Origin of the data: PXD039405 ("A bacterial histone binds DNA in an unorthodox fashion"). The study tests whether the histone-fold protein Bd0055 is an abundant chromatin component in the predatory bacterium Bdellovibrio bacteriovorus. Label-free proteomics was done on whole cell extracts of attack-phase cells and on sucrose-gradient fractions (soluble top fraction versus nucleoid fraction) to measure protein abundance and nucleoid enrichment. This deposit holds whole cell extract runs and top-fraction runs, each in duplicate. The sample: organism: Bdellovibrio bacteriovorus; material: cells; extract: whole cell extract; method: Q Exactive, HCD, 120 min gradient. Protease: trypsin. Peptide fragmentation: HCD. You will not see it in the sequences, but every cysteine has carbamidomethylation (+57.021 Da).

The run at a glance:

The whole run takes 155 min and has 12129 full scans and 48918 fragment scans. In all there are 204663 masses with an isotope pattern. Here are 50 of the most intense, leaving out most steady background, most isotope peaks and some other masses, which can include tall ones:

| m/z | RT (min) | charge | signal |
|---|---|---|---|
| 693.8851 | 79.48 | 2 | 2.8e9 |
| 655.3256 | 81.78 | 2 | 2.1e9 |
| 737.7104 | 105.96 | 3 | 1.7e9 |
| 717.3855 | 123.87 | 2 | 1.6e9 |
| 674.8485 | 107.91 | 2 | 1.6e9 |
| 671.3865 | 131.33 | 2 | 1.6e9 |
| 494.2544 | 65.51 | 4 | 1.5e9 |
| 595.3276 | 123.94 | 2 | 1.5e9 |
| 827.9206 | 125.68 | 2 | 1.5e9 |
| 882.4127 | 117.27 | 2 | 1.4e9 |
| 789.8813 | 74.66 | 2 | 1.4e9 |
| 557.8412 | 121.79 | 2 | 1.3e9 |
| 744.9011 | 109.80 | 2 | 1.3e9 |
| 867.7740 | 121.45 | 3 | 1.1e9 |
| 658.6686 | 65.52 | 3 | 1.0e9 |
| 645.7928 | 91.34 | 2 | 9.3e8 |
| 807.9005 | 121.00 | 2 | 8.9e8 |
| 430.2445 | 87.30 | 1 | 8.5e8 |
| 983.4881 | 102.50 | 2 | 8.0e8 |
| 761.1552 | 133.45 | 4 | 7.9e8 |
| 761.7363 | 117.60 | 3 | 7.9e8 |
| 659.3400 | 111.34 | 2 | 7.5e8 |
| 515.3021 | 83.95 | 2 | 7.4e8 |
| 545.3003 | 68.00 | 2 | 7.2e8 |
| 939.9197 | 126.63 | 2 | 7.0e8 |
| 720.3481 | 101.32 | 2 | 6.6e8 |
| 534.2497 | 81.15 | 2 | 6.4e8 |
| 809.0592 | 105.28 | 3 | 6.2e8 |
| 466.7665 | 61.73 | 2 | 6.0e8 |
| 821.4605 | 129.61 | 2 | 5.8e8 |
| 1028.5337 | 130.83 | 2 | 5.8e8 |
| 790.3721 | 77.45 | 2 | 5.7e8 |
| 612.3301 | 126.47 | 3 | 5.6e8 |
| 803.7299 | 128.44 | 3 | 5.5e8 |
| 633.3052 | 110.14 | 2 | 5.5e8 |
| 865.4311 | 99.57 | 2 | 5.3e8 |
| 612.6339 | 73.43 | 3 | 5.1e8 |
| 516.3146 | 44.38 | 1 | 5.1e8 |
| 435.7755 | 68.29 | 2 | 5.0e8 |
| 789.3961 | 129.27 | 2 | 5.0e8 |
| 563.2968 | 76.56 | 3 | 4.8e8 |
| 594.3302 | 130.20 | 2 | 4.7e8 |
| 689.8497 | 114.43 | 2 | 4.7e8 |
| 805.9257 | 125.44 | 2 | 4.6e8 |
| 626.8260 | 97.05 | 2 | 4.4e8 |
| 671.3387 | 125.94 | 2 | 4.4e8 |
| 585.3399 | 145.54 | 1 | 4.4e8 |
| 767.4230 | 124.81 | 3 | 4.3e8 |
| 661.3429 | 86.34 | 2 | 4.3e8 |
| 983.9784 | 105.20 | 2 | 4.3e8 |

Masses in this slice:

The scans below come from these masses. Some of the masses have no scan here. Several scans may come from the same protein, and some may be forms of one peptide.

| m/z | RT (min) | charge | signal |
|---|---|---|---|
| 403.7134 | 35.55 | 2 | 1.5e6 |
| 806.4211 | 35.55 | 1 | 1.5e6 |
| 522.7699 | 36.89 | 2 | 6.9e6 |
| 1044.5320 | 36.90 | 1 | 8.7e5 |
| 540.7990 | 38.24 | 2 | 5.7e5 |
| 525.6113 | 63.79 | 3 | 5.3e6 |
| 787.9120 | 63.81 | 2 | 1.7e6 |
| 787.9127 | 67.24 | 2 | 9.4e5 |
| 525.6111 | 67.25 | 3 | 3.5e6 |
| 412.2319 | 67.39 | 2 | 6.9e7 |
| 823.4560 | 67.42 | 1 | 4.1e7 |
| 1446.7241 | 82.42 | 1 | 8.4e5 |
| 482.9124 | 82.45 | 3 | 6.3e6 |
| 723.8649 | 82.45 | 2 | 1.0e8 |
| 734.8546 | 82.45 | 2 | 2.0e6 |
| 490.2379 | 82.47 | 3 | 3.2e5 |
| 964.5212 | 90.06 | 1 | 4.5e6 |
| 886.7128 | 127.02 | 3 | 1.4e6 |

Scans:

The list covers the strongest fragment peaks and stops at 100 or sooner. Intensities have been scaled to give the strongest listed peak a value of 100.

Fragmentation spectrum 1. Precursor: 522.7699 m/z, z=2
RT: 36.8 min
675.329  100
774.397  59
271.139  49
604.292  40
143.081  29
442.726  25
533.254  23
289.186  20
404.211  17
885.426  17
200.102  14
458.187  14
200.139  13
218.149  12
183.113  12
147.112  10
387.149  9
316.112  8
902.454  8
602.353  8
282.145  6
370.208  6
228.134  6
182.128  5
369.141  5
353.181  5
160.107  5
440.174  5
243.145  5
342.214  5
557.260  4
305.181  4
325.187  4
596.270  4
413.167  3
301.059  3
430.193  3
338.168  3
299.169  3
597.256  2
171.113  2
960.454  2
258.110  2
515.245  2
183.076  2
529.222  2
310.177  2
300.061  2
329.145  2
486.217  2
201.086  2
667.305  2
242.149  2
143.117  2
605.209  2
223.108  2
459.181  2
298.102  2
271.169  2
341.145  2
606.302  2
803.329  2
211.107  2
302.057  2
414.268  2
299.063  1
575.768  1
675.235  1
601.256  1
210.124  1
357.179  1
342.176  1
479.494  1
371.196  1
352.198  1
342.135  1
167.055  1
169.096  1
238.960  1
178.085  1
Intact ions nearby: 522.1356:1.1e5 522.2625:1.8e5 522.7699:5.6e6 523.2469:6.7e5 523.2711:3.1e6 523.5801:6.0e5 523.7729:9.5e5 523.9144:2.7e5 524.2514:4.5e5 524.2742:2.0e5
Labelled peaks:
y1 +K 147.112
y2 +A 218.149
y3 +A 289.186
y4 +D 404.211
y5 +E 533.254
y6 +A 604.292
y7 +A 675.329
y7^2 338.168
y8 +V 774.397
y9 +Q 902.454
b2 +AA 143.081
b3 +Q 271.139
b4 +V 370.208
y2-H2O 200.139
y5-H2O 515.245
y9-NH3 885.426
y9-H2O^2 442.726
b4-H2O 352.198
b4-NH3 353.181
a3 243.145
a4 342.214
internal-VA-CO 143.117
internal-VA 171.113
internal-AE-H2O 183.076
internal-AQ 200.102
internal-AE 201.086
internal-QV 228.134
internal-VAA 242.149
internal-DAA 258.110
internal-AED-H2O 298.102
internal-AQV 299.169
internal-AED 316.112
internal-AAED 387.149
Proposed peptide: AAQVAAEDAAK - 99%
Protein: Small ribosomal subunit protein uS11 (rpsK, Q6MJ34)

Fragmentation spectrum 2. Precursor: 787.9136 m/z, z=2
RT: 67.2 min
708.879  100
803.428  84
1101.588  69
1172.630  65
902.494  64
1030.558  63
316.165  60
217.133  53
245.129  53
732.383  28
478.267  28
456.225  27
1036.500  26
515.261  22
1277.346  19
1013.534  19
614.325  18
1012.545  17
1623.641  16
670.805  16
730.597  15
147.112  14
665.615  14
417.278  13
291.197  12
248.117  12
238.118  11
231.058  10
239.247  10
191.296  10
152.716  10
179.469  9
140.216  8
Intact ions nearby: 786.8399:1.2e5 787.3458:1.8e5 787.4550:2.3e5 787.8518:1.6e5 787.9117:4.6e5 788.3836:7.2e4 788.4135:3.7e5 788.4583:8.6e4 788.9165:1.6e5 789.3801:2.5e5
Labelled peaks:
y1 +K 147.112
y4 +AAK 417.278
y7 +AED 732.383
y8 +A 803.428
y9 +V 902.494
y10 +Q 1030.558
y11 +A 1101.588
y12 +A 1172.630
y14^2 +PF 708.879
y10-H2O 1012.545
y10-NH3 1013.534
b3-H2O 238.118
b5-H2O 456.225
internal-PF-CO 217.133
internal-PF 245.129
internal-PFA 316.165
internal-PFAAQ 515.261
internal-PFAAQV 614.325
Proposed peptide: GTPFAAQVAAEDAAKK - 99%
Protein: Small ribosomal subunit protein uS11 (rpsK, Q6MJ34)

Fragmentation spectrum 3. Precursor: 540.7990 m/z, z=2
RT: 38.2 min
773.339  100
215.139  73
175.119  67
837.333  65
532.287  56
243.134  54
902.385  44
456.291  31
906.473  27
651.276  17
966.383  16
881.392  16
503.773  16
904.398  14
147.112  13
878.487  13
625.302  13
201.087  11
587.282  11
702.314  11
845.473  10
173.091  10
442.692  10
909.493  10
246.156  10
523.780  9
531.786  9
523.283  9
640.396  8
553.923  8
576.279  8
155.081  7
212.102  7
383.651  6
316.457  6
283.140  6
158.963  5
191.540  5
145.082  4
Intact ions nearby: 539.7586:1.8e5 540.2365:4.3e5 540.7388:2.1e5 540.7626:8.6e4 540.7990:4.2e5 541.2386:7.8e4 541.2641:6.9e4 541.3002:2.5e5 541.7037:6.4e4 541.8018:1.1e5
Labelled peaks:
y1 +R 175.119
y4 +PAI 456.291
b2 +GP 155.081
b3 +G 212.102
b4 +A 283.140
b7 +GRE 625.302
b10 +PAI 906.473
y9-NH3 909.493
y10-NH3^2 503.773
a10 878.487
precursor-H2O^2 531.786
precursor-NH3^2 532.287
Proposed peptide: GPGAGREPAIR - 99%
Protein: Small ribosomal subunit protein uS11 (rpsK, Q6MJ34)

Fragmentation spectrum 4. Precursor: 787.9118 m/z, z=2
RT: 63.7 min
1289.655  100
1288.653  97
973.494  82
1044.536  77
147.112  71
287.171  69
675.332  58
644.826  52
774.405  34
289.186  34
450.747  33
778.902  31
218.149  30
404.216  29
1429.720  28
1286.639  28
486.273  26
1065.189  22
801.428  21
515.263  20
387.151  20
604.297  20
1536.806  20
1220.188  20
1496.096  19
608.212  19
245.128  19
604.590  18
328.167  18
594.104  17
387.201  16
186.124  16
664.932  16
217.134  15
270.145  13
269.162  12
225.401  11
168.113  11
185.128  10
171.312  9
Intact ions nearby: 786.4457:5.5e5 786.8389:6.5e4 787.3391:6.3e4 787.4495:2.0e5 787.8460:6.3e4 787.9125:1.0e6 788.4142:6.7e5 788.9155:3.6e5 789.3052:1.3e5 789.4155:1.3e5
Relative to scan 1, the neutral mass is about 530.28 Da heavier. Shared peaks include scan 1's y1, y2, y3, y4, y6, y7 and y8. Moved by the same mass: scan 1's b3 to 801.428 (b8 here).
Labelled peaks:
y1 +K 147.112
y2 +A 218.149
y3 +A 289.186
y4 +D 404.216
y6 +AE 604.297
y7 +A 675.332
y8 +V 774.405
y10 +AQ 973.494
y11 +A 1044.536
y13 +PF 1288.653
y13^2 644.826
b2 +KG 186.124
b3 +T 287.171
b8 801.428
b9^2 +V 450.747
b10^2 +A 486.273
b13 +AED 1286.639
y15-NH3 1429.720
b2-H2O 168.113
b3-H2O 269.162
b3-NH3 270.145
precursor-H2O^2 778.902
internal-PF-CO 217.134
internal-PF 245.128
internal-AAED 387.151
internal-PFAA 387.201
internal-PFAAQ 515.263
y13+i 1289.655
Proposed peptide: KGTPFAAQVAAEDAAK - 99%
Protein: Small ribosomal subunit protein uS11 (rpsK, Q6MJ34)

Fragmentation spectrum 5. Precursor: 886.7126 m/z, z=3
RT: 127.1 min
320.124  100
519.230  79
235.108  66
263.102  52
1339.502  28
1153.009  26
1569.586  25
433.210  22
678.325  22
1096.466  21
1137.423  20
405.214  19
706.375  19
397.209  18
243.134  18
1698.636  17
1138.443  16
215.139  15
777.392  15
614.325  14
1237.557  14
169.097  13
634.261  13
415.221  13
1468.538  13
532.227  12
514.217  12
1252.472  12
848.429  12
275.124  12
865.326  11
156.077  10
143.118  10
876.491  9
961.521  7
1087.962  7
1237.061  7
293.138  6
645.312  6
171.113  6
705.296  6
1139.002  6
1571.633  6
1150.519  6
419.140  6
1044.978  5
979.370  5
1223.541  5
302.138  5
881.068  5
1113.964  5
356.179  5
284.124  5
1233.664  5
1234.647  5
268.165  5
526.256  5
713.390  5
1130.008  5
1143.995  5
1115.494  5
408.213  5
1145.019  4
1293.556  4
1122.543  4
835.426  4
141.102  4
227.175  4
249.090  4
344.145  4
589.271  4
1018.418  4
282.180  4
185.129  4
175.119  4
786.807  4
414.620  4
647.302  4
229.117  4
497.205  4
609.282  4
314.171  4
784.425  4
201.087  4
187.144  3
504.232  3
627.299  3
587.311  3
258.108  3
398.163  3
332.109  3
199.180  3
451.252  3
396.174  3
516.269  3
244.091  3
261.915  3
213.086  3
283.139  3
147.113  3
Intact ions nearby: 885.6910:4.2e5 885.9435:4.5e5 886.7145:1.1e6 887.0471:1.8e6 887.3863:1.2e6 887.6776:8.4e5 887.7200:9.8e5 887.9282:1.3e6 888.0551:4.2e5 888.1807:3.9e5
Labelled peaks:
y1 +H 156.077
y2 +H 293.138
y4 +PE 519.230
y5 +D 634.261
y6 +A 705.296
y7 +C 865.326
y8 +N 979.370
y10 +GT 1137.423
y11 +D 1252.472
y12 +S 1339.502
y13 +E 1468.538
y14 +T 1569.586
y15 +E 1698.636
b2 +DF 263.102
b3 +G 320.124
b4 +I 433.210
y2-H2O 275.124
y6-H2O^2 344.145
a2 235.108
a4 405.214
internal-GI-CO 143.118
internal-GI 171.113
internal-TI-CO 187.144
internal-II-CO 199.180
internal-EA 201.087
internal-DP 213.086
internal-TI 215.139
internal-II 227.175
internal-IE 243.134
internal-ADP 284.124
internal-IEA 314.171
internal-ESD 332.109
internal-IEAT 415.221
Proposed peptide: DFGIIEATIETESDGTNCADPEHH - 99%
Protein: Cation-efflux system membrane protein (Bd2215, Q6ML10)

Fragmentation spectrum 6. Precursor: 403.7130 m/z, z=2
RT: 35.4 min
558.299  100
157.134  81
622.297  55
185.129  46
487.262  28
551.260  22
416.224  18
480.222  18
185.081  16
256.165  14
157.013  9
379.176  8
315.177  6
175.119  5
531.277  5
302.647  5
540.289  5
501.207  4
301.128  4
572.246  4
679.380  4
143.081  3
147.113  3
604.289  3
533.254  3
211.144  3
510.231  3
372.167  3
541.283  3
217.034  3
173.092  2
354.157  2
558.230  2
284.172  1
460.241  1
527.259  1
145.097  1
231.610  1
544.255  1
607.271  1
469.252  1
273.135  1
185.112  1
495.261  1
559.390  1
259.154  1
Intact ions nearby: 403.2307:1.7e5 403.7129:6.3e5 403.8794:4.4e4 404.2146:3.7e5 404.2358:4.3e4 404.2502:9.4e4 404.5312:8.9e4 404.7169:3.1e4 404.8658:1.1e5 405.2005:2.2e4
Labelled peaks:
y1 +R 175.119
y3 +GM(ox) 379.176
y4 +T 480.222
y5 +A 551.260
y6 +A 622.297
b2 +AL 185.129
b3 +A 256.165
y3-CH4SO 315.177
y4-CH4SO 416.224
y4-H2O^2 231.610
y5-CH4SO 487.262
y5-H2O 533.254
y6-CH4SO 558.299
y6-H2O 604.289
y6-H2O^2 302.647
a2 157.134
internal-AA 143.081
internal-AT-CO 145.097
internal-AT 173.092
Proposed peptide: ALAATGM(ox)R - 99%
Protein: Small ribosomal subunit protein uS11 (rpsK, Q6MJ34)

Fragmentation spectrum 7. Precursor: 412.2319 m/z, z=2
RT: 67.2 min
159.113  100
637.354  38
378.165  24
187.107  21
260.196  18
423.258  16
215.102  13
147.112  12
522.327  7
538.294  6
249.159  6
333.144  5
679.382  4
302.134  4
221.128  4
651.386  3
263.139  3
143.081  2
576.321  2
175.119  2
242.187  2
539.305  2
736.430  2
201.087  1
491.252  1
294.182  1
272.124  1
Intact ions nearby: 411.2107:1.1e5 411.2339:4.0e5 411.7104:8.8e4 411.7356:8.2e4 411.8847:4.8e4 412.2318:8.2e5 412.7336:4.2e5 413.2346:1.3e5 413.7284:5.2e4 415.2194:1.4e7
Labelled peaks:
y1 +K 147.112
y2 +L 260.196
y3 +Y 423.258
y4 +V 522.327
y5 +D 637.354
b2 +SV 187.107
b3 +D 302.134
y2-H2O 242.187
a2 159.113
internal-VD 215.102
internal-VY 263.139
internal-DVY 378.165
internal-DVYL 491.252
Proposed peptide: SVDVYLK - 99%
Protein: Small ribosomal subunit protein uS11 (rpsK, Q6MJ34)

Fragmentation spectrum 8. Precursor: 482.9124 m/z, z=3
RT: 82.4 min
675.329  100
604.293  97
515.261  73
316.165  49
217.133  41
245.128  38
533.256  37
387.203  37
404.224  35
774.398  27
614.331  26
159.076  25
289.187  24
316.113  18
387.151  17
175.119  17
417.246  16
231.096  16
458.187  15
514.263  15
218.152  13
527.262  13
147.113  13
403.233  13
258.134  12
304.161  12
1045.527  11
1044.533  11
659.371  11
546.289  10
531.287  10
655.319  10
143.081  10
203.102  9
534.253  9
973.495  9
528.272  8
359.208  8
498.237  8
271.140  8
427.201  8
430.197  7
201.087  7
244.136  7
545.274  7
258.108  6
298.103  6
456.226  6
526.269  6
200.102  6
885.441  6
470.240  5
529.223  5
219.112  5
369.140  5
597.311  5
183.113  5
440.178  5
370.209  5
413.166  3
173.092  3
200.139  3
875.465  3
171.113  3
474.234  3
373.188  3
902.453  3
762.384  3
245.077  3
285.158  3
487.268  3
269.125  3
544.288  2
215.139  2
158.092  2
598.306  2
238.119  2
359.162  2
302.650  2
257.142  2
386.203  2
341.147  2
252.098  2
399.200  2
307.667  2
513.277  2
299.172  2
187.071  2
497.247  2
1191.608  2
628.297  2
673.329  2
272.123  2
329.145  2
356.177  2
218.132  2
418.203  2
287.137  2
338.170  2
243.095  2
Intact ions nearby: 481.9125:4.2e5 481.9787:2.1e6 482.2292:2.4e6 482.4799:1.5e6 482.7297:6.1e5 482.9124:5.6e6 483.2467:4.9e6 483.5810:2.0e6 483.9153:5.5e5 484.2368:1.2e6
Relative to scan 4, the neutral mass is about 128.09 Da lighter. Recurring here: that scan's y1, y2, y3, y6, y7, y8, y10 and y11. Moved by the same mass: scan 4's b3 to 159.076 (b2 here), b8 to 673.329 (b7 here).
Labelled peaks:
y1 +K 147.113
y2 +A 218.152
y3 +A 289.187
y5 +ED 533.256
y6 +A 604.293
y6^2 302.650
y7 +A 675.329
y7^2 338.170
y8 +V 774.398
y9 +Q 902.453
y10 +A 973.495
y11 +A 1044.533
y12 +F 1191.608
b2 +GT 159.076
b5 +PFA 474.234
b6 +A 545.274
b7 +Q 673.329
y2-H2O 200.139
y4-H2O 386.203
b3-H2O 238.119
b5-H2O 456.226
b6-H2O 527.262
b7-H2O 655.319
internal-DAA 258.108
internal-AAQ 271.140
internal-AAE 272.123
internal-AED-H2O 298.103
internal-AQV 299.172
internal-AED 316.113
internal-PFA 316.165
internal-AAQV 370.209
internal-AAED 387.151
internal-PFAA 387.203
internal-PFAAQ 515.261
internal-PFAAQV 614.331
Proposed peptide: GTPFAAQVAAEDAAK - 99%
Protein: Small ribosomal subunit protein uS11 (rpsK, Q6MJ34)

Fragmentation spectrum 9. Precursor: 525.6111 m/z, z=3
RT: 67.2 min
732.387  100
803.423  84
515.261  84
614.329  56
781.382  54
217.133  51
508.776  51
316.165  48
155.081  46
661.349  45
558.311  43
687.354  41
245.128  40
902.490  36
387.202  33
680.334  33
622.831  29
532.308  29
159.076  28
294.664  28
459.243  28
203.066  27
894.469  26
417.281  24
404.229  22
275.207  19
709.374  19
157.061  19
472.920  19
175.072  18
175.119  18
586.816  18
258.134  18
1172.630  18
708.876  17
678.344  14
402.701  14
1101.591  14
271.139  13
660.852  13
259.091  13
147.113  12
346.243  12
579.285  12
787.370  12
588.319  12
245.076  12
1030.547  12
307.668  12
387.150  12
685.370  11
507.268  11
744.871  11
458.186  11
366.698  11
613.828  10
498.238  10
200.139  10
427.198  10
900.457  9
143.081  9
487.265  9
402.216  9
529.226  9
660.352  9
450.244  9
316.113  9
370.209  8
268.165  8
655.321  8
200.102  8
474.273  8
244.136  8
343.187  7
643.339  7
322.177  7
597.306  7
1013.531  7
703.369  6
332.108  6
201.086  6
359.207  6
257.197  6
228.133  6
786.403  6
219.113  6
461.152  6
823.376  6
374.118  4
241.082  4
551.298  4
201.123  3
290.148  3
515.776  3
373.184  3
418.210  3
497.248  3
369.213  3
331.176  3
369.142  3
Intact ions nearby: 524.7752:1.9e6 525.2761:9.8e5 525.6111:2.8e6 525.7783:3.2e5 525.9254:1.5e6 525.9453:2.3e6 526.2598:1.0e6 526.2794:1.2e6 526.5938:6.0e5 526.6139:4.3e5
Same neutral mass as scan 2, in a different charge state and at about the same time. Shared peaks include scan 2's y4, y7, y8, y9, y10, y11, y12 and y14^2.
Labelled peaks:
y1 +K 147.113
y2 +K 275.207
y3 +A 346.243
y4 +A 417.281
y5 +D 532.308
y6 +E 661.349
y6^2 331.176
y7 +A 732.387
y7^2 366.698
y8 +A 803.423
y8^2 402.216
y9 +V 902.490
y10 +Q 1030.547
y10^2 515.776
y11 +A 1101.591
y11^2 551.298
y12 +A 1172.630
y12^2 586.816
y13^2 +F 660.352
y14^2 +P 708.876
y14^3 472.920
b2 +GT 159.076
y2-H2O 257.197
y6-H2O 643.339
y6-H2O^2 322.177
y8-NH3 786.403
y10-NH3 1013.531
y10-NH3^2 507.268
b7-H2O 655.321
a3 228.133
internal-AAQ 271.139
internal-FAA 290.148
internal-AED 316.113
internal-PFA 316.165
internal-AAQV 370.209
internal-AAED 387.150
internal-PFAA 387.202
internal-FAAQ 418.210
internal-PFAAQ 515.261
internal-PFAAQV 614.329
y13^2+i 660.852
y14^2+i 709.374
Proposed peptide: GTPFAAQVAAEDAAKK - 99%
Protein: Small ribosomal subunit protein uS11 (rpsK, Q6MJ34)

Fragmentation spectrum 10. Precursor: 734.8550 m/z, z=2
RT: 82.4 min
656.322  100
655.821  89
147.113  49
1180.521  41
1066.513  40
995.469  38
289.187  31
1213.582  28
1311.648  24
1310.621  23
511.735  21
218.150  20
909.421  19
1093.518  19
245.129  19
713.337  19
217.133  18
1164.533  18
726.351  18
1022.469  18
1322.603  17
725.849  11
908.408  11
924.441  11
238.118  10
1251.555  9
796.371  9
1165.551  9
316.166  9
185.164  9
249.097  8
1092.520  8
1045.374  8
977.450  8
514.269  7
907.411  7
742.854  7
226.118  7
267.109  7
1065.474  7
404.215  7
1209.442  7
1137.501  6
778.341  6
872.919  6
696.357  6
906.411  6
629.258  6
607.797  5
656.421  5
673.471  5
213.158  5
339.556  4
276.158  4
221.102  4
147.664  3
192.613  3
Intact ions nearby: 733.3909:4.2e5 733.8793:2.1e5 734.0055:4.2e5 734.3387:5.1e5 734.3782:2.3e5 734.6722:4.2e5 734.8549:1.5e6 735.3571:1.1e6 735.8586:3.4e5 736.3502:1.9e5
Relative to scan 8, the neutral mass is about 21.98 Da heavier. The peaks in common include that scan's y1, y2 and y3. Moved by the same mass: that scan's y8 to 796.371, y9 to 924.441, y10 to 995.469, y11 to 1066.513, y12 to 1213.582.
Labelled peaks:
y1 +K 147.113
y2 +A 218.150
y3 +A 289.187
y4 +D 404.215
y8 796.371
y9 +Q 924.441
y10 +A 995.469
y11 +A 1066.513
y12 +F 1213.582
y13 +P 1310.621
y13^2 655.821
b12 1180.521
b13 +A 1251.555
b14 +A 1322.603
y9-NH3 907.411
b3-H2O 238.118
precursor-H2O^2 725.849
precursor-NH3^2 726.351
internal-PF-CO 217.133
internal-PF 245.129
internal-PFA 316.166
y13^2+i 656.322
Proposed peptide: GTPFAAQVAAEDAAK + a sodium ion in place of a proton (+21.982 Da) (site open) - 90%
Protein: Small ribosomal subunit protein uS11 (rpsK, Q6MJ34)

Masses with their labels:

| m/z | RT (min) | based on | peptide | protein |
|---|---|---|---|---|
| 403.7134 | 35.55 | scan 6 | ALAATGM(ox)R | rpsK |
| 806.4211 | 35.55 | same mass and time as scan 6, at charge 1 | ALAATGM(ox)R | rpsK |
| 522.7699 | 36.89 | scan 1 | AAQVAAEDAAK | rpsK |
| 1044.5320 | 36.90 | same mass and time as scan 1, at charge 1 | AAQVAAEDAAK | rpsK |
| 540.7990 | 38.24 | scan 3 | GPGAGREPAIR | rpsK |
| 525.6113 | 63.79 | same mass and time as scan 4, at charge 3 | KGTPFAAQVAAEDAAK | rpsK |
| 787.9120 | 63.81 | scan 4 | KGTPFAAQVAAEDAAK | rpsK |
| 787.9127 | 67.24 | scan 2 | GTPFAAQVAAEDAAKK | rpsK |
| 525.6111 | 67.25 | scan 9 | GTPFAAQVAAEDAAKK | rpsK |
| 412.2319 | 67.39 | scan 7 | SVDVYLK | rpsK |
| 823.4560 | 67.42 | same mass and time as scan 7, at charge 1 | SVDVYLK | rpsK |
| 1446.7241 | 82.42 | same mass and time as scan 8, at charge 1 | GTPFAAQVAAEDAAK | rpsK |
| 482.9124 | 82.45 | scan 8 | GTPFAAQVAAEDAAK | rpsK |
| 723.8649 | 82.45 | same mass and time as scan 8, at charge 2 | GTPFAAQVAAEDAAK | rpsK |
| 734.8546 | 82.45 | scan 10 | GTPFAAQVAAEDAAK and a sodium ion in place of a proton (+21.982 Da), position not fixed by the fragments | rpsK |
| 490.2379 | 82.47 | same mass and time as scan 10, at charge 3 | GTPFAAQVAAEDAAK and a sodium ion in place of a proton (+21.982 Da), position not fixed by the fragments | rpsK |
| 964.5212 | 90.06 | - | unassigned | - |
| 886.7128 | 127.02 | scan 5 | DFGIIEATIETESDGTNCADPEHH | Cation-efflux system membrane protein (Q6ML10) |

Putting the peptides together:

- Scans 1, 2, 3, 4, 6, 7, 8, 9 and 10: 7 peptides of Small ribosomal subunit protein uS11 (rpsK, Q6MJ34). These scans cover residues 58-74 and 82-107 of its 130 residues.